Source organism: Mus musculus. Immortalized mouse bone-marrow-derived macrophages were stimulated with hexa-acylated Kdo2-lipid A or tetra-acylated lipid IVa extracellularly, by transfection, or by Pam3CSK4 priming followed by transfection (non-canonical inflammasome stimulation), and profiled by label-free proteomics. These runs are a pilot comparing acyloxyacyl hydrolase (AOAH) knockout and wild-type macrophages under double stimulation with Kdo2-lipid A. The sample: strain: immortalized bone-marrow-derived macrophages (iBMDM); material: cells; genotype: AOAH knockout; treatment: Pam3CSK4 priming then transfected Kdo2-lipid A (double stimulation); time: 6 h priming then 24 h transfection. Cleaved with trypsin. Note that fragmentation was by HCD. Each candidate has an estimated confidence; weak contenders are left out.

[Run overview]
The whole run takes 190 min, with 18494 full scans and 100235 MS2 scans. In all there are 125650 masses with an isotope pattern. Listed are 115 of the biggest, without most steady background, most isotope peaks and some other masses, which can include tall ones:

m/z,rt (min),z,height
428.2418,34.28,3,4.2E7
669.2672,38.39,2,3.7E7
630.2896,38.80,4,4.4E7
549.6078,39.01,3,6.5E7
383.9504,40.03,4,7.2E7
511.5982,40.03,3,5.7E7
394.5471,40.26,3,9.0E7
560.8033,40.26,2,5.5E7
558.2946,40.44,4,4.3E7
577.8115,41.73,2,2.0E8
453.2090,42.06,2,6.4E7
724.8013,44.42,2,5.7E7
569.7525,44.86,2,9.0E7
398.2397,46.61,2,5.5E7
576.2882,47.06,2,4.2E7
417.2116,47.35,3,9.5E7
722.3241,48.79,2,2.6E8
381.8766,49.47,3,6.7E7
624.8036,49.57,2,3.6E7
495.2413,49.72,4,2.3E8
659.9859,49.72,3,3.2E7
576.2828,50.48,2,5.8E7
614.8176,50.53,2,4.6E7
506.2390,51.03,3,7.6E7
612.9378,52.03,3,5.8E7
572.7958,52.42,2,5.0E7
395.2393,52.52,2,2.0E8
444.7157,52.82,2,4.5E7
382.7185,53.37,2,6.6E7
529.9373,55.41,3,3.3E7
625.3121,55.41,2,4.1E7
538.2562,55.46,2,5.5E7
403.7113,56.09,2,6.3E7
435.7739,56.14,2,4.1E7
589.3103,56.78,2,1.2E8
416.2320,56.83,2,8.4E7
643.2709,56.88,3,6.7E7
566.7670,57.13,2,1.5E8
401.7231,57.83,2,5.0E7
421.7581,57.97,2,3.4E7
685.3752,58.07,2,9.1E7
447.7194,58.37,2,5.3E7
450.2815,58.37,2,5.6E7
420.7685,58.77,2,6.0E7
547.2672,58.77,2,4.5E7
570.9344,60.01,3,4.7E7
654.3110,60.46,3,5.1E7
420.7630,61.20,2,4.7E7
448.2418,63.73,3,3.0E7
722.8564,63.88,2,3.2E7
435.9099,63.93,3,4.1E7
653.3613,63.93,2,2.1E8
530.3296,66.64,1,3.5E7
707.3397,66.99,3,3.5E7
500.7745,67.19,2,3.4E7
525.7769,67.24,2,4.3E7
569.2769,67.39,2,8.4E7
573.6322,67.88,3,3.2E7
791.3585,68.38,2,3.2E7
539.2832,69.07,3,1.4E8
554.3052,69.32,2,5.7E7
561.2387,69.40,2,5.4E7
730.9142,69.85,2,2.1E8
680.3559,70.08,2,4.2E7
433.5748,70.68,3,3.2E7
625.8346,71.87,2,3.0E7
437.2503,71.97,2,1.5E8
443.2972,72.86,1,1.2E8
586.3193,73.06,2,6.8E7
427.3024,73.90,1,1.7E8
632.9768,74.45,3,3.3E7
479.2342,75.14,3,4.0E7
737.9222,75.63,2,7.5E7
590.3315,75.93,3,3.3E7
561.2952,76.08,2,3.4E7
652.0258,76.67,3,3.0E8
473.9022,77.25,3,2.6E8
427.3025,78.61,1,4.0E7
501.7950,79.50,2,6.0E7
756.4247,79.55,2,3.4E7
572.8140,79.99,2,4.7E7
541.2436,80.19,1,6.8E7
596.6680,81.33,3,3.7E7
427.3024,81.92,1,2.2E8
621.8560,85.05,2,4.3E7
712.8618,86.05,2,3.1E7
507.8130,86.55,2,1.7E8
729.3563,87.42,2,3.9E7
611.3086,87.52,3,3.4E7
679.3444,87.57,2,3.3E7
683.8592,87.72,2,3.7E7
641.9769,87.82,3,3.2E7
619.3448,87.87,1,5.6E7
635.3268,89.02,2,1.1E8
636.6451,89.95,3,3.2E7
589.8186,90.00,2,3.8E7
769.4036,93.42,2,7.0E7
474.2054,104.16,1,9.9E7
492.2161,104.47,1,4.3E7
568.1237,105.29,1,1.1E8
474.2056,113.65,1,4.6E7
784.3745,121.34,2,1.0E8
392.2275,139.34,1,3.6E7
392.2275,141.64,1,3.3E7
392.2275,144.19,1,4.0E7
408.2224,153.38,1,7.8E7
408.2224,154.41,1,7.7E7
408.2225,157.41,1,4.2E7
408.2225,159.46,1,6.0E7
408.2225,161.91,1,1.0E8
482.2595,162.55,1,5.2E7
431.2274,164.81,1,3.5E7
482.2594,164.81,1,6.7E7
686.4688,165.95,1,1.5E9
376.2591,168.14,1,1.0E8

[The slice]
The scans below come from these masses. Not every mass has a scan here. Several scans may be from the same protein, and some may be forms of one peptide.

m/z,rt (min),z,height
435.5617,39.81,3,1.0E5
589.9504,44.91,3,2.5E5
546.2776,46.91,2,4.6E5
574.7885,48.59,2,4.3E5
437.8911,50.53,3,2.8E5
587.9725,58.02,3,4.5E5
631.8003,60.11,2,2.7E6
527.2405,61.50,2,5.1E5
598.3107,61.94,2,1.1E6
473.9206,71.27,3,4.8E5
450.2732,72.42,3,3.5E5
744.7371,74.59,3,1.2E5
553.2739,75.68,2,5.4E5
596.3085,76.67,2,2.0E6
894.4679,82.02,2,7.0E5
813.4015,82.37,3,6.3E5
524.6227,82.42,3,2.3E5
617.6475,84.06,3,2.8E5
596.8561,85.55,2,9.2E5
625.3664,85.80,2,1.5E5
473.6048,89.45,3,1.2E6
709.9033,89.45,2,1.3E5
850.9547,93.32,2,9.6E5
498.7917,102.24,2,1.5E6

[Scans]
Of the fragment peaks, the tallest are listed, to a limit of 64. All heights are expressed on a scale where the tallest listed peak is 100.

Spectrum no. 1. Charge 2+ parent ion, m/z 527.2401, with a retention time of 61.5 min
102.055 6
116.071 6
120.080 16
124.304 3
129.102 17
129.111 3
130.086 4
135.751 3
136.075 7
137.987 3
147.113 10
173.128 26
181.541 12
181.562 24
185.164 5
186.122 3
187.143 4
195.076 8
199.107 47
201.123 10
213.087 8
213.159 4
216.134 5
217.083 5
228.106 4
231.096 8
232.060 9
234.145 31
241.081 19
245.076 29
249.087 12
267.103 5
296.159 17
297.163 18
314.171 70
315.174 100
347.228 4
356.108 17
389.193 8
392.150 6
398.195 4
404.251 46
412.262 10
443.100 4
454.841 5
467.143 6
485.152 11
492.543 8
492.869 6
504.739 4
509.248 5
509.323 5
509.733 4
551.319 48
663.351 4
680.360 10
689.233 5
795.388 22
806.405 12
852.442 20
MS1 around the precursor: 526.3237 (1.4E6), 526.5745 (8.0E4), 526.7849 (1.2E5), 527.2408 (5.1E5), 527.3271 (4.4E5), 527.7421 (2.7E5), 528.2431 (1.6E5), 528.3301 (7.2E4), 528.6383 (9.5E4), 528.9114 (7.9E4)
Match: EEDEFGLSK
Conf.: 0.99
Other candidates: none close
Labelled peaks:
102.055 6 a(1)
116.071 6 n/a
120.080 16 imm. F
124.304 3 n/a
129.102 17 y(1)-H2O
129.111 3 n/a
130.086 4 y(1)-NH3
135.751 3 n/a
136.075 7 n/a
137.987 3 n/a
147.113 10 y(1)
173.128 26 n/a
181.541 12 n/a
181.562 24 n/a
185.164 5 n/a
186.122 3 n/a
187.143 4 n/a
195.076 8 n/a
199.107 47 n/a
201.123 10 n/a
213.087 8 n/a
213.159 4 n/a
216.134 5 y(2)-H2O
217.083 5 n/a
228.106 4 n/a
231.096 8 a(2)
232.060 9 n/a
234.145 31 y(2)
241.081 19 b(2)-H2O
245.076 29 n/a
249.087 12 n/a
267.103 5 n/a
296.159 17 n/a
297.163 18 n/a
314.171 70 n/a
315.174 100 n/a
347.228 4 y(3)
356.108 17 b(3)-H2O
389.193 8 y(7)-H2O++
392.150 6 n/a
398.195 4 y(7)++
404.251 46 y(4)
412.262 10 n/a
443.100 4 n/a
454.841 5 n/a
467.143 6 n/a
485.152 11 b(4)-H2O
492.543 8 n/a
492.869 6 n/a
504.739 4 n/a
509.248 5 n/a
509.323 5 n/a
509.733 4 n/a
551.319 48 y(5)
663.351 4 n/a
680.360 10 y(6)
689.233 5 n/a
795.388 22 y(7)
806.405 12 n/a
852.442 20 n/a

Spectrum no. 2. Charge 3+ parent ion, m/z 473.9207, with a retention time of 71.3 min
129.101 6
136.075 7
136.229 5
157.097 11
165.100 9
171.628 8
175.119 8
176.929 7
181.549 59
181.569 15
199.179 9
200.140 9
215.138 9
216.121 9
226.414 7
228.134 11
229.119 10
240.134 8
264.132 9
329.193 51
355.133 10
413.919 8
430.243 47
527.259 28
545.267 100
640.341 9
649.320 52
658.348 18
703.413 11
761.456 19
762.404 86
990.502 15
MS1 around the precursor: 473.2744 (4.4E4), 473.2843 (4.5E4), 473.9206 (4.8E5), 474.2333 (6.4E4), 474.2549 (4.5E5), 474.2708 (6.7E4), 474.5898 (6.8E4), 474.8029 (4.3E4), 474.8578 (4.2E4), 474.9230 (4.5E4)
Match: KEVYELLDTPGR
Conf.: 0.99
Other candidates: none close
Labelled peaks:
129.101 6 n/a
136.075 7 imm. Y
136.229 5 n/a
157.097 11 n/a
165.100 9 y(3)++
171.628 8 n/a
175.119 8 y(1)
176.929 7 n/a
181.549 59 n/a
181.569 15 n/a
199.179 9 n/a
200.140 9 n/a
215.138 9 n/a
216.121 9 n/a
226.414 7 n/a
228.134 11 n/a
229.119 10 internal EV
240.134 8 b(2)-H2O
264.132 9 y(5)-H2O++
329.193 51 y(3)
355.133 10 n/a
413.919 8 n/a
430.243 47 y(4)
527.259 28 y(5)-H2O
545.267 100 y(5)
640.341 9 y(6)-H2O
649.320 52 b(5)
658.348 18 y(6)
703.413 11 n/a
761.456 19 n/a
762.404 86 b(6)
990.502 15 n/a

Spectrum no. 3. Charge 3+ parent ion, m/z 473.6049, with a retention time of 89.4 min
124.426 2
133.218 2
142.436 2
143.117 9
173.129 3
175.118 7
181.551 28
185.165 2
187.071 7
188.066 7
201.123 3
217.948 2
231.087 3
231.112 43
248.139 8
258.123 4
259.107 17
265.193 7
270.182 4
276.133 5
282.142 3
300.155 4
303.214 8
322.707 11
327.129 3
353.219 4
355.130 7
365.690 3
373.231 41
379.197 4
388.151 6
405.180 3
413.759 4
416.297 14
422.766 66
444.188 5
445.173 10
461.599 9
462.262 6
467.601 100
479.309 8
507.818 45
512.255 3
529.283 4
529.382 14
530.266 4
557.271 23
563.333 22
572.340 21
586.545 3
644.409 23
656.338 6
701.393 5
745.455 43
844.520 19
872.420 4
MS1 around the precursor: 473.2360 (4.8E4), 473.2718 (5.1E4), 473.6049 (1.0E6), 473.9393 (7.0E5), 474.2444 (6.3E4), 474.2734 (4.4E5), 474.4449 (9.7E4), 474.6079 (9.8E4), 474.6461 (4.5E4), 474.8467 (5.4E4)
Match: QFEGIVTDLIKR
Conf.: 0.99
Other candidates: none close
Labelled peaks:
124.426 2 n/a
133.218 2 n/a
142.436 2 n/a
143.117 9 n/a
173.129 3 internal VT-CO
175.118 7 y(1)
181.551 28 n/a
185.165 2 n/a
187.071 7 internal EG
188.066 7 n/a
201.123 3 internal VT
217.948 2 n/a
231.087 3 n/a
231.112 43 n/a
248.139 8 a(2)
258.123 4 b(2)-H2O
259.107 17 b(2)-NH3
265.193 7 y(4)++
270.182 4 internal GIV
276.133 5 b(2)
282.142 3 internal EGI-H2O
300.155 4 internal EGI
303.214 8 y(2)
322.707 11 y(5)++
327.129 3 n/a
353.219 4 n/a
355.130 7 n/a
365.690 3 n/a
373.231 41 y(6)++
379.197 4 n/a
388.151 6 b(3)-NH3
405.180 3 b(3)
413.759 4 y(7)-H2O++
416.297 14 y(3)
422.766 66 y(7)++
444.188 5 b(4)-H2O
445.173 10 b(4)-NH3
461.599 9 n/a
462.262 6 n/a
467.601 100 precursor-H2O+++
479.309 8 y(8)++
507.818 45 y(9)++
512.255 3 n/a
529.283 4 n/a
529.382 14 y(4)
530.266 4 n/a
557.271 23 b(5)-H2O
563.333 22 y(10)-H2O++
572.340 21 y(10)++
586.545 3 n/a
644.409 23 y(5)
656.338 6 b(6)-H2O
701.393 5 n/a
745.455 43 y(6)
844.520 19 y(7)
872.420 4 b(8)-H2O

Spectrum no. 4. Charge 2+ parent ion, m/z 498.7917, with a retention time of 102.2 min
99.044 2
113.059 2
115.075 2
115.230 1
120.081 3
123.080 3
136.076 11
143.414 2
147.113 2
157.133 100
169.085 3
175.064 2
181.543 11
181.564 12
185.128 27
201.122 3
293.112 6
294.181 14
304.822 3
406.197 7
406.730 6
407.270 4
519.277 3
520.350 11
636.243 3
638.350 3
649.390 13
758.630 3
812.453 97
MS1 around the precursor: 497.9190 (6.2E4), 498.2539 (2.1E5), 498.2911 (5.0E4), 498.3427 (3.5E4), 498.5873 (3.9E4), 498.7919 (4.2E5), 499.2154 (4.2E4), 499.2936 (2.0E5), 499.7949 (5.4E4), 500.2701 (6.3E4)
Match: AIYELLFK
Conf.: 0.99
Other candidates: none close
Labelled peaks:
99.044 2 n/a
113.059 2 n/a
115.075 2 n/a
115.230 1 n/a
120.081 3 imm. F
123.080 3 n/a
136.076 11 imm. Y
143.414 2 n/a
147.113 2 y(1)
157.133 100 a(2)
169.085 3 n/a
175.064 2 n/a
181.543 11 n/a
181.564 12 n/a
185.128 27 b(2)
201.122 3 n/a
293.112 6 internal YE
294.181 14 y(2)
304.822 3 n/a
406.197 7 internal IYE
406.730 6 y(6)++
407.270 4 y(3)
519.277 3 n/a
520.350 11 y(4)
636.243 3 n/a
638.350 3 n/a
649.390 13 y(5)
758.630 3 n/a
812.453 97 y(6)

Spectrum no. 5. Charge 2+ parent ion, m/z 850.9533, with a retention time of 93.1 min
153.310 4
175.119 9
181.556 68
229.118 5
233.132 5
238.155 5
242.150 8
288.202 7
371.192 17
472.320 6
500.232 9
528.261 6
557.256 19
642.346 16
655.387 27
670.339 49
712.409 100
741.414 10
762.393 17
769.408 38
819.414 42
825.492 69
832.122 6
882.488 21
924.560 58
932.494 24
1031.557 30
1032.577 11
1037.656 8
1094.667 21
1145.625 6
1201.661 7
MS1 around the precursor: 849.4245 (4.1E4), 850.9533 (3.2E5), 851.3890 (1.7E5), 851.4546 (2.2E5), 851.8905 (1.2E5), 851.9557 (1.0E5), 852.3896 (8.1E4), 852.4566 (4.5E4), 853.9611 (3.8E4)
Match: EVDRLGVMTLPSDLR
Conf.: 0.90
Other candidates: none close
Labelled peaks:
153.310 4 n/a
175.119 9 y(1)
181.556 68 n/a
229.118 5 b(2)
233.132 5 n/a
238.155 5 n/a
242.150 8 n/a
288.202 7 y(2)
371.192 17 n/a
472.320 6 n/a
500.232 9 n/a
528.261 6 n/a
557.256 19 n/a
642.346 16 n/a
655.387 27 n/a
670.339 49 n/a
712.409 100 n/a
741.414 10 n/a
762.393 17 n/a
769.408 38 n/a
819.414 42 n/a
825.492 69 n/a
832.122 6 n/a
882.488 21 n/a
924.560 58 n/a
932.494 24 y(8)
1031.557 30 y(9)
1032.577 11 n/a
1037.656 8 n/a
1094.667 21 n/a
1145.625 6 n/a
1201.661 7 y(11)

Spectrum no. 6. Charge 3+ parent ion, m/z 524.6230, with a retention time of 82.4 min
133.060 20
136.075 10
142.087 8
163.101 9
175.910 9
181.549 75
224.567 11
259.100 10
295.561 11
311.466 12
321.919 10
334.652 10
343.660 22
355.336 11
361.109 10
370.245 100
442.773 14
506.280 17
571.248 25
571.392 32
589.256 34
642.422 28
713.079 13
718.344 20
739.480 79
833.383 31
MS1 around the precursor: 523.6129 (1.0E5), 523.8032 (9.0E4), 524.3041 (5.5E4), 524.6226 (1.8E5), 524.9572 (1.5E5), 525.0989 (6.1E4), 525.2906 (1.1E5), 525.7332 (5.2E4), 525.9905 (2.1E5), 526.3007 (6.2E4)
Match: NKDSGSPFPAAVILR
Conf.: 0.90
Other candidates: none close
Labelled peaks:
133.060 20 n/a
136.075 10 n/a
142.087 8 n/a
163.101 9 n/a
175.910 9 n/a
181.549 75 n/a
224.567 11 n/a
259.100 10 n/a
295.561 11 n/a
311.466 12 n/a
321.919 10 n/a
334.652 10 b(7)-H2O++
343.660 22 b(7)++
355.336 11 n/a
361.109 10 n/a
370.245 100 y(7)++
442.773 14 n/a
506.280 17 n/a
571.248 25 b(6)-H2O
571.392 32 y(5)
589.256 34 b(6)
642.422 28 y(6)
713.079 13 n/a
718.344 20 n/a
739.480 79 y(7)
833.383 31 b(8)

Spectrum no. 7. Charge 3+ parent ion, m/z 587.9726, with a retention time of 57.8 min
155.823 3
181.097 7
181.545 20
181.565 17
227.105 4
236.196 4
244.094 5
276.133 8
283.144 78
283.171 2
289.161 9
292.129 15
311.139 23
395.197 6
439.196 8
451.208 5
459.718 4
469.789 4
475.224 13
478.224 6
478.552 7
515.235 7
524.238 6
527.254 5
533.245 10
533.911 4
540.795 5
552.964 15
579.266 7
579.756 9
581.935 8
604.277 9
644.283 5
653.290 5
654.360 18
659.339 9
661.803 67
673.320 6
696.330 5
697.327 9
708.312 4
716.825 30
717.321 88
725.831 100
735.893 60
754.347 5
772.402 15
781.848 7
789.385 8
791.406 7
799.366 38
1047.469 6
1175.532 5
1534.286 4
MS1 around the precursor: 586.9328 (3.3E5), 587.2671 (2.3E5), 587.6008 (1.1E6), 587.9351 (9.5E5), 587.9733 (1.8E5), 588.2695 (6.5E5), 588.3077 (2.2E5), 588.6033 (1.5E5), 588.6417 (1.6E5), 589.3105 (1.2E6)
Match: YQYGGLNSGRPVTPPR
Conf.: 0.60
Other candidates: none close
Labelled peaks:
155.823 3 n/a
181.097 7 n/a
181.545 20 n/a
181.565 17 n/a
227.105 4 n/a
236.196 4 n/a
244.094 5 n/a
276.133 8 n/a
283.144 78 n/a
283.171 2 n/a
289.161 9 n/a
292.129 15 b(2)
311.139 23 n/a
395.197 6 n/a
439.196 8 n/a
451.208 5 n/a
459.718 4 n/a
469.789 4 n/a
475.224 13 n/a
478.224 6 n/a
478.552 7 n/a
515.235 7 n/a
524.238 6 n/a
527.254 5 n/a
533.245 10 n/a
533.911 4 n/a
540.795 5 y(10)++
552.964 15 n/a
579.266 7 n/a
579.756 9 n/a
581.935 8 n/a
604.277 9 n/a
644.283 5 n/a
653.290 5 n/a
654.360 18 y(13)++
659.339 9 n/a
661.803 67 n/a
673.320 6 n/a
696.330 5 n/a
697.327 9 n/a
708.312 4 n/a
716.825 30 n/a
717.321 88 n/a
725.831 100 n/a
735.893 60 y(14)++
754.347 5 n/a
772.402 15 n/a
781.848 7 n/a
789.385 8 n/a
791.406 7 y(15)-NH3++
799.366 38 n/a
1047.469 6 n/a
1175.532 5 n/a
1534.286 4 n/a
Probable co-eluting peptide: YFQFQEEGKEGENR, charge 3, m/z 587.60; its peaks: y(2) 289.161, b(2) 311.139, b(3) 439.196, y(4) 475.224, y(7) 789.385, y(9) 1047.469, y(10) 1175.532

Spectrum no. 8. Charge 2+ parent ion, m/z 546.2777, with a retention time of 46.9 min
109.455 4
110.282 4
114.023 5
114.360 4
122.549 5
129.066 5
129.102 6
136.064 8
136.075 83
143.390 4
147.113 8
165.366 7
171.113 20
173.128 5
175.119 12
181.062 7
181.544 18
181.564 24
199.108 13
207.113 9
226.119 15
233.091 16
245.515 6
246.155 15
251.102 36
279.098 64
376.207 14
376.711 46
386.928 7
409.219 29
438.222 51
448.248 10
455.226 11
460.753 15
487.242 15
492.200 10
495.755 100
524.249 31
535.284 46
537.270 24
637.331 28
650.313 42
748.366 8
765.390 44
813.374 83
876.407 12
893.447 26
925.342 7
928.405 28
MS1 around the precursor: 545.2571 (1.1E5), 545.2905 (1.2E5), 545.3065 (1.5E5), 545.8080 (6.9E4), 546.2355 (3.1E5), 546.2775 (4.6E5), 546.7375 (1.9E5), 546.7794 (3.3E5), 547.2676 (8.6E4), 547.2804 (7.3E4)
Match: TPQQIDYAR
Conf.: 0.99
Other candidates: none close
Labelled peaks:
109.455 4 n/a
110.282 4 n/a
114.023 5 n/a
114.360 4 n/a
122.549 5 n/a
129.066 5 n/a
129.102 6 n/a
136.064 8 n/a
136.075 83 imm. Y
143.390 4 n/a
147.113 8 n/a
165.366 7 n/a
171.113 20 a(2)
173.128 5 n/a
175.119 12 y(1)
181.062 7 n/a
181.544 18 n/a
181.564 24 n/a
199.108 13 b(2)
207.113 9 n/a
226.119 15 internal PQ
233.091 16 n/a
245.515 6 n/a
246.155 15 y(2)
251.102 36 internal DY-CO
279.098 64 internal DY
376.207 14 n/a
376.711 46 n/a
386.928 7 n/a
409.219 29 y(3)
438.222 51 y(7)-H2O++
448.248 10 n/a
455.226 11 b(4)
460.753 15 n/a
487.242 15 y(8)-NH3++
492.200 10 n/a
495.755 100 y(8)++
524.249 31 y(4)
535.284 46 n/a
537.270 24 precursor-H2O++
637.331 28 y(5)
650.313 42 n/a
748.366 8 y(6)-NH3
765.390 44 y(6)
813.374 83 n/a
876.407 12 n/a
893.447 26 y(7)
925.342 7 n/a
928.405 28 n/a

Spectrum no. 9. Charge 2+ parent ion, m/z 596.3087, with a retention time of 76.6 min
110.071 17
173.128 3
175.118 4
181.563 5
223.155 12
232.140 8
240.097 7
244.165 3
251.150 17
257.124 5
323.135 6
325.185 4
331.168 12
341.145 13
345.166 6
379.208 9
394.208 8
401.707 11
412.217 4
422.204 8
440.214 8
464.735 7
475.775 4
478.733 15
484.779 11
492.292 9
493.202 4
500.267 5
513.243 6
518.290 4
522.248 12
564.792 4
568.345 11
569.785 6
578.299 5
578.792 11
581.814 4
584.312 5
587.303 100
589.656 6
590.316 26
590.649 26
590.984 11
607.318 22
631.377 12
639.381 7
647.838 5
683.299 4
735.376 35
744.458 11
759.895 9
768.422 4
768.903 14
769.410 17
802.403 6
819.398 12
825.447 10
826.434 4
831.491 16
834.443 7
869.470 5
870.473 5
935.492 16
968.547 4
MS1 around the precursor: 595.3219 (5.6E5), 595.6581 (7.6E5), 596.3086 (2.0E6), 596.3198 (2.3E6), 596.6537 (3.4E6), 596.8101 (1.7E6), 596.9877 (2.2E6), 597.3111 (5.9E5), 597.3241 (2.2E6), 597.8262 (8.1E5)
Match: QQTVQDLFGR
Conf.: 0.99
Other candidates: none close
Labelled peaks:
110.071 17 n/a
173.128 3 n/a
175.118 4 y(1)
181.563 5 n/a
223.155 12 n/a
232.140 8 y(2)
240.097 7 b(2)-NH3
244.165 3 n/a
251.150 17 n/a
257.124 5 b(2)
323.135 6 n/a
325.185 4 n/a
331.168 12 n/a
341.145 13 b(3)-NH3
345.166 6 n/a
379.208 9 y(3)
394.208 8 n/a
401.707 11 n/a
412.217 4 n/a
422.204 8 n/a
440.214 8 b(4)-NH3
464.735 7 n/a
475.775 4 n/a
478.733 15 n/a
484.779 11 n/a
492.292 9 y(4)
493.202 4 n/a
500.267 5 n/a
513.243 6 n/a
518.290 4 n/a
522.248 12 n/a
564.792 4 n/a
568.345 11 n/a
569.785 6 n/a
578.299 5 n/a
578.792 11 n/a
581.814 4 n/a
584.312 5 n/a
587.303 100 precursor-H2O++
589.656 6 n/a
590.316 26 n/a
590.649 26 n/a
590.984 11 n/a
607.318 22 y(5)
631.377 12 n/a
639.381 7 n/a
647.838 5 n/a
683.299 4 b(6)-NH3
735.376 35 y(6)
744.458 11 n/a
759.895 9 n/a
768.422 4 n/a
768.903 14 n/a
769.410 17 n/a
802.403 6 n/a
819.398 12 n/a
825.447 10 n/a
826.434 4 n/a
831.491 16 n/a
834.443 7 y(7)
869.470 5 n/a
870.473 5 n/a
935.492 16 y(8)
968.547 4 n/a

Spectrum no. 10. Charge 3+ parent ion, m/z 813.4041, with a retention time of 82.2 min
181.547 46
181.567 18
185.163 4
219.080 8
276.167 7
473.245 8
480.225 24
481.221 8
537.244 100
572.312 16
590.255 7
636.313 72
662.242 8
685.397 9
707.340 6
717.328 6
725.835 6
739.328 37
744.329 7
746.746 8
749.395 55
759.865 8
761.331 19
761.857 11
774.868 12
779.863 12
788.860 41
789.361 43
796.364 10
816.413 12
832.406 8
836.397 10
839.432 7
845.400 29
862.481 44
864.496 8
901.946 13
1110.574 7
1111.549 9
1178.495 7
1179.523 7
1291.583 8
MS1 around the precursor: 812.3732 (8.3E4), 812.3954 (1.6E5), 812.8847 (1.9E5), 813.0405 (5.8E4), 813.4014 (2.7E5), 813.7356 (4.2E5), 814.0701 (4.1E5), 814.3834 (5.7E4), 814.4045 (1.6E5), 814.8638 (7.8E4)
Match: AM[Oxidation]QDAEVSKSDIGEVILVGGM[Oxidation]TR
Conf.: 0.99
Other candidates: none close
Labelled peaks:
181.547 46 n/a
181.567 18 n/a
185.163 4 n/a
219.080 8 b(2)
276.167 7 y(2)
473.245 8 y(5)-CH4SO
480.225 24 y(4)
481.221 8 n/a
537.244 100 y(5)
572.312 16 y(6)-CH4SO
590.255 7 n/a
636.313 72 y(6)
662.242 8 b(6)
685.397 9 y(7)-CH4SO
707.340 6 n/a
717.328 6 n/a
725.835 6 n/a
739.328 37 b(14)++
744.329 7 n/a
746.746 8 n/a
749.395 55 y(7)
759.865 8 n/a
761.331 19 n/a
761.857 11 n/a
774.868 12 n/a
779.863 12 b(15)-H2O++
788.860 41 b(15)++
789.361 43 b(15)++ 13C
796.364 10 n/a
816.413 12 n/a
832.406 8 n/a
836.397 10 b(16)-H2O++
839.432 7 n/a
845.400 29 b(16)++
862.481 44 y(8)
864.496 8 n/a
901.946 13 b(17)++
1110.574 7 y(21)++
1111.549 9 n/a
1178.495 7 b(11)
1179.523 7 n/a
1291.583 8 b(12)

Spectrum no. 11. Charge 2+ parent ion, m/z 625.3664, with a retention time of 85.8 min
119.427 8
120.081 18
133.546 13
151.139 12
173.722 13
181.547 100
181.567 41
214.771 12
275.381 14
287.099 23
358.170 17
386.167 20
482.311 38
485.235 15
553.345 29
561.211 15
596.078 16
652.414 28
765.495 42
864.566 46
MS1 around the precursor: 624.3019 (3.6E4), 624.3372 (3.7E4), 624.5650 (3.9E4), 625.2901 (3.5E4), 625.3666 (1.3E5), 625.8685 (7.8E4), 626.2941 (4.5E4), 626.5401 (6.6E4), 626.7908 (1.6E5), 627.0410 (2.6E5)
Match: [Carbamidomethyl]-GDGVVLVAPPLR
Conf.: 0.60
Other candidates: GD[Carbamidomethyl]GVVLVAPPLR 0.10
The peaks do not settle the modification site.
Labelled peaks, taking the likeliest candidate:
119.427 8 n/a
120.081 18 n/a
133.546 13 n/a
151.139 12 n/a
173.722 13 n/a
181.547 100 n/a
181.567 41 n/a
214.771 12 n/a
275.381 14 n/a
287.099 23 b(3)
358.170 17 a(4)
386.167 20 b(4)
482.311 38 y(4)
485.235 15 b(5)
553.345 29 y(5)
561.211 15 n/a
596.078 16 n/a
652.414 28 y(6)
765.495 42 y(7)
864.566 46 y(8)

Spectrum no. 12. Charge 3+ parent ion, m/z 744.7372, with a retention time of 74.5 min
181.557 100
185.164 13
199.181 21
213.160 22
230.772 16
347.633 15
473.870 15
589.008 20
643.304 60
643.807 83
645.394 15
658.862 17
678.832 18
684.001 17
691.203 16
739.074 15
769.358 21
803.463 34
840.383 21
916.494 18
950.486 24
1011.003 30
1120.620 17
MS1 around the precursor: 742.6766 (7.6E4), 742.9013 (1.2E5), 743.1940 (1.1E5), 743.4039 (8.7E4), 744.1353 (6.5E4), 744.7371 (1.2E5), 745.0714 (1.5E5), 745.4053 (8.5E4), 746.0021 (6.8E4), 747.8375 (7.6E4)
Match: IIM[Oxidation]GEKVEPVGLM[Oxidation]TGSGVVGVK
Conf.: 0.60
Other candidates: none close
Labelled peaks:
181.557 100 n/a
185.164 13 n/a
199.181 21 a(2)
213.160 22 n/a
230.772 16 n/a
347.633 15 n/a
473.870 15 n/a
589.008 20 n/a
643.304 60 n/a
643.807 83 n/a
645.394 15 y(7)
658.862 17 y(14)++
678.832 18 n/a
684.001 17 n/a
691.203 16 n/a
739.074 15 precursor-NH3+++
769.358 21 n/a
803.463 34 y(9)
840.383 21 n/a
916.494 18 b(8)
950.486 24 y(10)
1011.003 30 n/a
1120.620 17 y(12)

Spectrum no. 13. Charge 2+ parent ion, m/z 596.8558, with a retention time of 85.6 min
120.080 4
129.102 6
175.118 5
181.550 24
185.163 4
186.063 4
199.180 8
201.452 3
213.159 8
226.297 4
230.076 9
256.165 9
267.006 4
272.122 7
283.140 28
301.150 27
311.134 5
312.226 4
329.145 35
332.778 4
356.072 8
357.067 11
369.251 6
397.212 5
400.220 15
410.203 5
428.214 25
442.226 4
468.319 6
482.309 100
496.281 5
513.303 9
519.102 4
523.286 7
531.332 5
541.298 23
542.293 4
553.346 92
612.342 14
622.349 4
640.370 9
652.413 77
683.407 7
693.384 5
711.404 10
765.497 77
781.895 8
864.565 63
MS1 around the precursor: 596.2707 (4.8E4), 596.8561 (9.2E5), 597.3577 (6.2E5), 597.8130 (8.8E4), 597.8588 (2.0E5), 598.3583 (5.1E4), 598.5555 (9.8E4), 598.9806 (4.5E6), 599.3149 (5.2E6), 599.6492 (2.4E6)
Match: GDGVVLVAPPLR
Conf.: 0.99
Other candidates: none close
Labelled peaks:
120.080 4 n/a
129.102 6 n/a
175.118 5 y(1)
181.550 24 n/a
185.163 4 internal VL-CO
186.063 4 n/a
199.180 8 n/a
201.452 3 n/a
213.159 8 internal VL
226.297 4 n/a
230.076 9 b(3)
256.165 9 internal GVV
267.006 4 n/a
272.122 7 internal DGV
283.140 28 n/a
301.150 27 a(4)
311.134 5 b(4)-H2O
312.226 4 internal VVL
329.145 35 b(4)
332.778 4 n/a
356.072 8 n/a
357.067 11 n/a
369.251 6 internal GVVL
397.212 5 n/a
400.220 15 a(5)
410.203 5 b(5)-H2O
428.214 25 b(5)
442.226 4 n/a
468.319 6 n/a
482.309 100 y(4)
496.281 5 n/a
513.303 9 a(6)
519.102 4 n/a
523.286 7 b(6)-H2O
531.332 5 n/a
541.298 23 b(6)
542.293 4 n/a
553.346 92 y(5)
612.342 14 n/a
622.349 4 b(7)-H2O
640.370 9 b(7)
652.413 77 y(6)
683.407 7 a(8)
693.384 5 n/a
711.404 10 b(8)
765.497 77 y(7)
781.895 8 n/a
864.565 63 y(8)

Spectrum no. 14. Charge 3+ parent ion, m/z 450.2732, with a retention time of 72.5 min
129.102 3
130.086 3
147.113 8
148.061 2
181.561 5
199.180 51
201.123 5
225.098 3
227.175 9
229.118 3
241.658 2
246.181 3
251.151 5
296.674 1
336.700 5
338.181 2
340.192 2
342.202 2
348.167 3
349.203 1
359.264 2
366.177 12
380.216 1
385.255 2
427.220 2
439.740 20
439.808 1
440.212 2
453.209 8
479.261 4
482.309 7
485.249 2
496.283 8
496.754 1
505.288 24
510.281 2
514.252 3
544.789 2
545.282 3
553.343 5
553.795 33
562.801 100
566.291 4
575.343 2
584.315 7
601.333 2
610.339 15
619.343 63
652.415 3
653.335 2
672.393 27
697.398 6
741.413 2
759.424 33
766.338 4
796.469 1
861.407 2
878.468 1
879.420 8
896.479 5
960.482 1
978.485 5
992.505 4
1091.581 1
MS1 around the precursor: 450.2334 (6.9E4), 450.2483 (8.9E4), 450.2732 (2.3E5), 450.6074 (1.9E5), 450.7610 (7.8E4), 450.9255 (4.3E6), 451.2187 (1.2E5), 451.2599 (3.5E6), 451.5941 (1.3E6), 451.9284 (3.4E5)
Against scan 13, the neutral mass is about 156.10 Da heavier. The peaks in common include that scan's y(4), y(5) and y(6). Shifted by that mass: that scan's b(4) to 485.249 (b(5) here), b(5) to 584.315 (b(6) here), b(6) to 697.398 (b(7) here), b(7) to 796.469 (b(8) here).
Match: RGDGVVLVAPPLR
Conf.: 0.75
Other candidates: none close
Labelled peaks:
129.102 3 n/a
130.086 3 n/a
147.113 8 n/a
148.061 2 n/a
181.561 5 n/a
199.180 51 n/a
201.123 5 n/a
225.098 3 n/a
227.175 9 n/a
229.118 3 n/a
241.658 2 y(4)++
246.181 3 n/a
251.151 5 n/a
296.674 1 n/a
336.700 5 n/a
338.181 2 n/a
340.192 2 n/a
342.202 2 n/a
348.167 3 n/a
349.203 1 b(7)++
359.264 2 n/a
366.177 12 n/a
380.216 1 n/a
385.255 2 y(3)
427.220 2 n/a
439.740 20 n/a
439.808 1 n/a
440.212 2 n/a
453.209 8 n/a
479.261 4 n/a
482.309 7 y(4)
485.249 2 b(5)
496.283 8 n/a
496.754 1 n/a
505.288 24 n/a
510.281 2 n/a
514.252 3 n/a
544.789 2 n/a
545.282 3 n/a
553.343 5 y(5)
553.795 33 n/a
562.801 100 n/a
566.291 4 n/a
575.343 2 n/a
584.315 7 b(6)
601.333 2 n/a
610.339 15 n/a
619.343 63 n/a
652.415 3 y(6)
653.335 2 n/a
672.393 27 n/a
697.398 6 b(7)
741.413 2 n/a
759.424 33 n/a
766.338 4 n/a
796.469 1 b(8)
861.407 2 n/a
878.468 1 n/a
879.420 8 n/a
896.479 5 n/a
960.482 1 n/a
978.485 5 n/a
992.505 4 n/a
1091.581 1 n/a

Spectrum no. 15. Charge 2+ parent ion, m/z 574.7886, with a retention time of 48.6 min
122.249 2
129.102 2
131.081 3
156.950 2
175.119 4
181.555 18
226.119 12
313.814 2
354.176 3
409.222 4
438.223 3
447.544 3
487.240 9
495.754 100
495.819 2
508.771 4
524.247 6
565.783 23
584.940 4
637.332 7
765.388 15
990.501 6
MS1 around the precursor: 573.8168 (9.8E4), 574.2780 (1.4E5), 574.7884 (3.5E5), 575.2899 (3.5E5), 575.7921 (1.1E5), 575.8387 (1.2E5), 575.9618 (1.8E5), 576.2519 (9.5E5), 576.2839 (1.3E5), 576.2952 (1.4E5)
Relative to scan 8, the neutral mass is about 57.02 Da heavier. Recurring here: scan 8's y(1), y(3), y(4), y(5), y(6) and y(8)++.
Match: GTPQQIDYAR
Conf.: 0.99
Other candidates: none close
Labelled peaks:
122.249 2 n/a
129.102 2 n/a
131.081 3 a(2)
156.950 2 n/a
175.119 4 y(1)
181.555 18 n/a
226.119 12 internal PQ
313.814 2 n/a
354.176 3 internal PQQ
409.222 4 y(3)
438.223 3 y(7)-H2O++
447.544 3 n/a
487.240 9 y(8)-NH3++
495.754 100 y(8)++
495.819 2 n/a
508.771 4 n/a
524.247 6 y(4)
565.783 23 precursor-H2O++
584.940 4 n/a
637.332 7 y(5)
765.388 15 y(6)
990.501 6 y(8)

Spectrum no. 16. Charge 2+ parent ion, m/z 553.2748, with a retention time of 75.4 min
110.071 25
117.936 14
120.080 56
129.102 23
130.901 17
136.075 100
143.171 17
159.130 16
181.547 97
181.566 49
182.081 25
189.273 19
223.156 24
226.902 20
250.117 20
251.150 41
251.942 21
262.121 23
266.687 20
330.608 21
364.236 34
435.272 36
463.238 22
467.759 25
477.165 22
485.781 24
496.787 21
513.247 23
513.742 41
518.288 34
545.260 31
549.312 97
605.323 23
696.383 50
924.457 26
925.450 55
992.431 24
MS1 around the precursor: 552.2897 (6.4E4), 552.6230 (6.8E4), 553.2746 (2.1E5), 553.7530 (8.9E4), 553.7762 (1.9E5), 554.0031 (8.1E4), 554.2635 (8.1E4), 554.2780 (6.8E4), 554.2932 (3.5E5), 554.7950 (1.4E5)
Match: HILANFNNY
Conf.: 0.99
Other candidates: none close
Labelled peaks:
110.071 25 imm. H
117.936 14 n/a
120.080 56 imm. F
129.102 23 n/a
130.901 17 n/a
136.075 100 imm. Y
143.171 17 n/a
159.130 16 n/a
181.547 97 n/a
181.566 49 n/a
182.081 25 y(1)
189.273 19 n/a
223.156 24 a(2)
226.902 20 n/a
250.117 20 n/a
251.150 41 b(2)
251.942 21 n/a
262.121 23 internal NF
266.687 20 n/a
330.608 21 n/a
364.236 34 b(3)
435.272 36 b(4)
463.238 22 n/a
467.759 25 n/a
477.165 22 n/a
485.781 24 n/a
496.787 21 n/a
513.247 23 n/a
513.742 41 n/a
518.288 34 n/a
545.260 31 n/a
549.312 97 b(5)
605.323 23 n/a
696.383 50 b(6)
924.457 26 b(8)
925.450 55 n/a
992.431 24 n/a

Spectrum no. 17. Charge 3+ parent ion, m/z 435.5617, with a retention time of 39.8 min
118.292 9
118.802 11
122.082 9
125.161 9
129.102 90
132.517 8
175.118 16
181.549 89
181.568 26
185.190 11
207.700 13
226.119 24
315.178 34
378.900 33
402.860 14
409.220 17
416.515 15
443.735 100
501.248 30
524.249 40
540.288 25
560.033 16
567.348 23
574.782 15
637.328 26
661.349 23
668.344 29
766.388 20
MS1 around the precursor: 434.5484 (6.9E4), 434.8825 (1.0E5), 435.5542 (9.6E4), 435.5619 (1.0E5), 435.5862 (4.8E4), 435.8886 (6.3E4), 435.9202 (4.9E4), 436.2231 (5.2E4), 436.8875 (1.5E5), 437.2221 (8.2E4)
Against scan 15, this peptide measures about 156.10 Da heavier. The peaks in common include that scan's y(1), y(3), y(4) and y(5).
Match: RGTPQQIDYAR
Conf.: 0.99
Other candidates: none close
Labelled peaks:
118.292 9 n/a
118.802 11 n/a
122.082 9 n/a
125.161 9 n/a
129.102 90 n/a
132.517 8 n/a
175.118 16 y(1)
181.549 89 n/a
181.568 26 n/a
185.190 11 n/a
207.700 13 n/a
226.119 24 n/a
315.178 34 b(3)
378.900 33 n/a
402.860 14 n/a
409.220 17 y(3)
416.515 15 n/a
443.735 100 n/a
501.248 30 n/a
524.249 40 y(4)
540.288 25 b(5)
560.033 16 n/a
567.348 23 n/a
574.782 15 y(10)++
637.328 26 y(5)
661.349 23 n/a
668.344 29 b(6)
766.388 20 n/a

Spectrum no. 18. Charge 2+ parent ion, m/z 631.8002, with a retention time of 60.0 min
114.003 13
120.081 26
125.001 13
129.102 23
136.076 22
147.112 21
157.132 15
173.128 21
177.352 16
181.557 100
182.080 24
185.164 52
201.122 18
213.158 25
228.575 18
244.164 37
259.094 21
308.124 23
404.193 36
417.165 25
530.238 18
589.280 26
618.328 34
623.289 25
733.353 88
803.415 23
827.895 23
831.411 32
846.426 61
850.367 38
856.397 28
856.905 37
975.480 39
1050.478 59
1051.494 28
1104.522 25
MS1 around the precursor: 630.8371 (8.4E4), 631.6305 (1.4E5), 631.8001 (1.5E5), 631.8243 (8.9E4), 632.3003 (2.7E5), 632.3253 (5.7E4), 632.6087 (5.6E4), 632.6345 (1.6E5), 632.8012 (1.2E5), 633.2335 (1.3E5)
Match: ASEELDTIC[Carbamidomethyl]PK
Conf.: 0.99
Other candidates: none close
Labelled peaks:
114.003 13 n/a
120.081 26 n/a
125.001 13 n/a
129.102 23 y(1)-H2O
136.076 22 n/a
147.112 21 y(1)
157.132 15 n/a
173.128 21 n/a
177.352 16 n/a
181.557 100 n/a
182.080 24 n/a
185.164 52 n/a
201.122 18 n/a
213.158 25 n/a
228.575 18 n/a
244.164 37 y(2)
259.094 21 n/a
308.124 23 n/a
404.193 36 y(3)
417.165 25 b(4)
530.238 18 b(5)
589.280 26 n/a
618.328 34 y(5)
623.289 25 precursor-NH3++
733.353 88 y(6)
803.415 23 n/a
827.895 23 n/a
831.411 32 n/a
846.426 61 y(7)
850.367 38 n/a
856.397 28 n/a
856.905 37 n/a
975.480 39 y(8)
1050.478 59 n/a
1051.494 28 n/a
1104.522 25 y(9)

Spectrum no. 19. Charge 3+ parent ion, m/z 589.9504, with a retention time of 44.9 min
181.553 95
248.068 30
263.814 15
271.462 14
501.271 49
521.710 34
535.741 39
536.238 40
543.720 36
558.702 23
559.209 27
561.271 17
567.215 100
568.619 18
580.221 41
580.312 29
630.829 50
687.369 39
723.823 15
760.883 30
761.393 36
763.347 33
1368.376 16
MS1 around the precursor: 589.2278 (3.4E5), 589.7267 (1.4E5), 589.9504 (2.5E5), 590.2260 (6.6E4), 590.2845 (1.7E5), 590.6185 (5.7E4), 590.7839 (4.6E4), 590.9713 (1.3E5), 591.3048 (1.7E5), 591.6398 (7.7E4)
Match: SC[Carbamidomethyl]M[Oxidation]LTGTPESVQSAKR
Conf.: 0.90
Other candidates: none close
Labelled peaks:
181.553 95 n/a
248.068 30 b(2)
263.814 15 n/a
271.462 14 n/a
501.271 49 y(9)++
521.710 34 n/a
535.741 39 n/a
536.238 40 n/a
543.720 36 n/a
558.702 23 n/a
559.209 27 n/a
561.271 17 n/a
567.215 100 n/a
568.619 18 precursor-CH4SO+++
580.221 41 n/a
580.312 29 y(11)++
630.829 50 y(12)++
687.369 39 y(13)++
723.823 15 n/a
760.883 30 y(14)++
761.393 36 n/a
763.347 33 n/a
1368.376 16 n/a

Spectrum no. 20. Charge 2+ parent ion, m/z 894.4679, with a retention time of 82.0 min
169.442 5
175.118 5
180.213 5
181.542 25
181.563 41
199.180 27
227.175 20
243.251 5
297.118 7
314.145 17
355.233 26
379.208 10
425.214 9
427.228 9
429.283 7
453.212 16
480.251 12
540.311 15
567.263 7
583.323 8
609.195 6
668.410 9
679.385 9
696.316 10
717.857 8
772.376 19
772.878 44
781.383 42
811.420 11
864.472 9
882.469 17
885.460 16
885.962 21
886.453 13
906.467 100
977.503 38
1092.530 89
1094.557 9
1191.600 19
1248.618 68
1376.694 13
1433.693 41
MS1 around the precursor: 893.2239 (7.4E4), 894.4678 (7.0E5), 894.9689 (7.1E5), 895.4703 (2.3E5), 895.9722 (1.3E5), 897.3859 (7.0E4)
Match: IIQGQGVDAPLSETGFR
Conf.: 0.99
Other candidates: none close
Labelled peaks:
169.442 5 n/a
175.118 5 y(1)
180.213 5 n/a
181.542 25 n/a
181.563 41 n/a
199.180 27 a(2)
227.175 20 b(2)
243.251 5 n/a
297.118 7 n/a
314.145 17 internal QGQ
355.233 26 b(3)
379.208 10 y(3)
425.214 9 n/a
427.228 9 internal IQGQ
429.283 7 n/a
453.212 16 n/a
480.251 12 y(4)
540.311 15 b(5)
567.263 7 n/a
583.323 8 n/a
609.195 6 n/a
668.410 9 n/a
679.385 9 n/a
696.316 10 n/a
717.857 8 n/a
772.376 19 y(15)-H2O++
772.878 44 n/a
781.383 42 y(15)++
811.420 11 n/a
864.472 9 n/a
882.469 17 b(9)
885.460 16 precursor-H2O++
885.962 21 precursor-H2O++ 13C
886.453 13 n/a
906.467 100 y(8)
977.503 38 y(9)
1092.530 89 y(10)
1094.557 9 n/a
1191.600 19 y(11)
1248.618 68 y(12)
1376.694 13 n/a
1433.693 41 y(14)

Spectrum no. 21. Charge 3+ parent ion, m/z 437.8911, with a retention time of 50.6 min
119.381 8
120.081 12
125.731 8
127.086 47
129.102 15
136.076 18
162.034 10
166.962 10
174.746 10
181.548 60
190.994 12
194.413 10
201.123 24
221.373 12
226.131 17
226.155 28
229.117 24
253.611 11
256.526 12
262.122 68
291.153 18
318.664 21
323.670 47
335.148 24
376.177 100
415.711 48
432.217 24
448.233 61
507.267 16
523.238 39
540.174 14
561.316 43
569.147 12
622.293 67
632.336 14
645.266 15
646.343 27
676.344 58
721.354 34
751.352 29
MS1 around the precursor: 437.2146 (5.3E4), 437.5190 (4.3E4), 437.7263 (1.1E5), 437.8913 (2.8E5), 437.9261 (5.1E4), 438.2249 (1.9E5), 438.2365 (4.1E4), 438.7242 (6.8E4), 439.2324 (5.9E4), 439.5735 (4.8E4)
Match: NRHDLDLIC[Carbamidomethyl]R
Conf.: 0.99
Other candidates: none close
Labelled peaks:
119.381 8 n/a
120.081 12 n/a
125.731 8 n/a
127.086 47 n/a
129.102 15 n/a
136.076 18 n/a
162.034 10 n/a
166.962 10 n/a
174.746 10 n/a
181.548 60 n/a
190.994 12 n/a
194.413 10 n/a
201.123 24 internal DL-CO
221.373 12 n/a
226.131 17 n/a
226.155 28 n/a
229.117 24 internal DL
253.611 11 b(4)-NH3++
256.526 12 n/a
262.122 68 b(4)++
291.153 18 n/a
318.664 21 b(5)++
323.670 47 n/a
335.148 24 y(2)
376.177 100 b(6)++
415.711 48 n/a
432.217 24 precursor-NH3+++
448.233 61 y(3)
507.267 16 n/a
523.238 39 b(4)
540.174 14 n/a
561.316 43 y(4)
569.147 12 n/a
622.293 67 n/a
632.336 14 n/a
645.266 15 n/a
646.343 27 n/a
676.344 58 y(5)
721.354 34 n/a
751.352 29 b(6)

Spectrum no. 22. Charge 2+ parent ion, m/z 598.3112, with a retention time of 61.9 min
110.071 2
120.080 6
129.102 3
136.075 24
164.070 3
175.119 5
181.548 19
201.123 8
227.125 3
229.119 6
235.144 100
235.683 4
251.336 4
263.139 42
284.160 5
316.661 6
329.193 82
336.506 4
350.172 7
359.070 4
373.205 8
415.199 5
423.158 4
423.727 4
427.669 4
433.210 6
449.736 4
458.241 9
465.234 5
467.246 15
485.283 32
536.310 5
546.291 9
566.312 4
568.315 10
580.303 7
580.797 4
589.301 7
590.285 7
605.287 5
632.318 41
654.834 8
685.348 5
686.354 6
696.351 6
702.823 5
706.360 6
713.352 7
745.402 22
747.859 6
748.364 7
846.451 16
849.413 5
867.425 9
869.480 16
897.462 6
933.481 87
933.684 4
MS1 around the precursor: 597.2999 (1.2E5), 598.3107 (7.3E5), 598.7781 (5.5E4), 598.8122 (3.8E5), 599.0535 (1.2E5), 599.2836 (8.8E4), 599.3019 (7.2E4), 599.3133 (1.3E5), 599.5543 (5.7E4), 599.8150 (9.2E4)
Match: YVSTLM[Oxidation]GVPGR
Conf.: 0.99
Other candidates: none close
Labelled peaks:
110.071 2 n/a
120.080 6 n/a
129.102 3 n/a
136.075 24 imm. Y
164.070 3 n/a
175.119 5 y(1)
181.548 19 n/a
201.123 8 n/a
227.125 3 n/a
229.119 6 n/a
235.144 100 a(2)
235.683 4 n/a
251.336 4 n/a
263.139 42 b(2)
284.160 5 n/a
316.661 6 y(6)++
329.193 82 y(3)
336.506 4 n/a
350.172 7 b(3)
359.070 4 n/a
373.205 8 y(7)++
415.199 5 n/a
423.158 4 n/a
423.727 4 y(8)++
427.669 4 n/a
433.210 6 b(4)-H2O
449.736 4 n/a
458.241 9 y(9)-H2O++
465.234 5 n/a
467.246 15 y(9)++
485.283 32 y(5)
536.310 5 n/a
546.291 9 b(5)-H2O
566.312 4 precursor-CH4SO++
568.315 10 n/a
580.303 7 n/a
580.797 4 n/a
589.301 7 precursor-H2O++
590.285 7 n/a
605.287 5 n/a
632.318 41 y(6)
654.834 8 n/a
685.348 5 n/a
686.354 6 n/a
696.351 6 n/a
702.823 5 n/a
706.360 6 n/a
713.352 7 n/a
745.402 22 y(7)
747.859 6 n/a
748.364 7 n/a
846.451 16 y(8)
849.413 5 b(8)-H2O
867.425 9 b(8)
869.480 16 y(9)-CH4SO
897.462 6 n/a
933.481 87 y(9)
933.684 4 n/a

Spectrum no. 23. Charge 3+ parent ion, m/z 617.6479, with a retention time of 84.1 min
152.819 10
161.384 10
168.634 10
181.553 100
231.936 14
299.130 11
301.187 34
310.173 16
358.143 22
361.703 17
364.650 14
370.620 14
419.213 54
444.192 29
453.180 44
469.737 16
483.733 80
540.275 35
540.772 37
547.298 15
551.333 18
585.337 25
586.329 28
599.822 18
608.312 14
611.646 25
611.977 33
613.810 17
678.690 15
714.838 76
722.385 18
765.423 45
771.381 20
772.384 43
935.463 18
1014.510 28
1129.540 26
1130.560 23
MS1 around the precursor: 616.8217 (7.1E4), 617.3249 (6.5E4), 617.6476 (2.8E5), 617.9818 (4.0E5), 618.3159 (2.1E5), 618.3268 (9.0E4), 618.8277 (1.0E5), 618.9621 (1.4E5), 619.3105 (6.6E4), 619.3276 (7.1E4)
Match: RDLISHDELFSDIYK
Conf.: 0.99
Other candidates: none close
Labelled peaks:
152.819 10 n/a
161.384 10 n/a
168.634 10 n/a
181.553 100 n/a
231.936 14 n/a
299.130 11 n/a
301.187 34 n/a
310.173 16 y(2)
358.143 22 n/a
361.703 17 b(6)++
364.650 14 n/a
370.620 14 n/a
419.213 54 b(7)++
444.192 29 n/a
453.180 44 n/a
469.737 16 n/a
483.733 80 b(8)++
540.275 35 b(9)++
540.772 37 b(9)++ 13C
547.298 15 n/a
551.333 18 n/a
585.337 25 b(5)
586.329 28 n/a
599.822 18 n/a
608.312 14 n/a
611.646 25 precursor-H2O+++
611.977 33 precursor-H2O+++ 13C
613.810 17 b(10)++
678.690 15 n/a
714.838 76 b(12)++
722.385 18 b(6)
765.423 45 n/a
771.381 20 b(13)++
772.384 43 y(6)
935.463 18 n/a
1014.510 28 y(8)
1129.540 26 y(9)
1130.560 23 n/a

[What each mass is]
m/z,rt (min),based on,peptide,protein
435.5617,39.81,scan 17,RGTPQQIDYAR,Fubp1
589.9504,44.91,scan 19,SC[Carbamidomethyl]M[Oxidation]LTGTPESVQSAKR,Fubp1
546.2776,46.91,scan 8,TPQQIDYAR,Fubp1
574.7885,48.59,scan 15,GTPQQIDYAR,Fubp1
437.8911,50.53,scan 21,NRHDLDLIC[Carbamidomethyl]R,Ppp1cb
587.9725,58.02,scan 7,YQYGGLNSGRPVTPPR (uncertain),"Ppp1cb, if the peptide is right"
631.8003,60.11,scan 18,ASEELDTIC[Carbamidomethyl]PK,Glrx3
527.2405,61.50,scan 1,EEDEFGLSK,Cad
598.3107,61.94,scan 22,YVSTLM[Oxidation]GVPGR,Eif3f
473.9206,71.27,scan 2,KEVYELLDTPGR,Paics
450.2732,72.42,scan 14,RGDGVVLVAPPLR (uncertain),"Lsm3, if the peptide is right"
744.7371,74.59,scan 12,IIM[Oxidation]GEKVEPVGLM[Oxidation]TGSGVVGVK (uncertain),"Cad, if the peptide is right"
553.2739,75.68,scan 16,HILANFNNY,Tpt1
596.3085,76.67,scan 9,QQTVQDLFGR,Hspa9
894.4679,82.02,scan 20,IIQGQGVDAPLSETGFR,Tigar
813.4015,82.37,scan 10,AM[Oxidation]QDAEVSKSDIGEVILVGGM[Oxidation]TR,Hspa9
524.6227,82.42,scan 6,NKDSGSPFPAAVILR,Pbk
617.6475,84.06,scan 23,RDLISHDELFSDIYK,Tpt1
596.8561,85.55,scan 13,GDGVVLVAPPLR,Lsm3
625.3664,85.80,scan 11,[Carbamidomethyl]-GDGVVLVAPPLR (uncertain),"Lsm3, if the peptide is right"
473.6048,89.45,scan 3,QFEGIVTDLIKR,Hspa9
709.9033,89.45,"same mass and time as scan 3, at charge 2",QFEGIVTDLIKR,Hspa9
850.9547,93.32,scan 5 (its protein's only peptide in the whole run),EVDRLGVMTLPSDLR,Ppfia1 (rests on one peptide)
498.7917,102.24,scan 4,AIYELLFK,Rps10

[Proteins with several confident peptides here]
- Scans 3, 9 and 10: 3 peptides of Stress-70 protein, mitochondrial (Hspa9, P38647). These scans cover residues 350-361, 369-391 and 396-405 of its 679 residues.
- Scans 8, 15, 17 and 19: 4 peptides of Far upstream element-binding protein 1 (Fubp1, Q91WJ8). These scans cover residues 143-158 and 426-436 of its 651 residues.
- Scans 16 and 23: 2 peptides of Translationally-controlled tumor protein (Tpt1, P63028). These scans cover residues 5-19 and 124-132 of its 172 residues.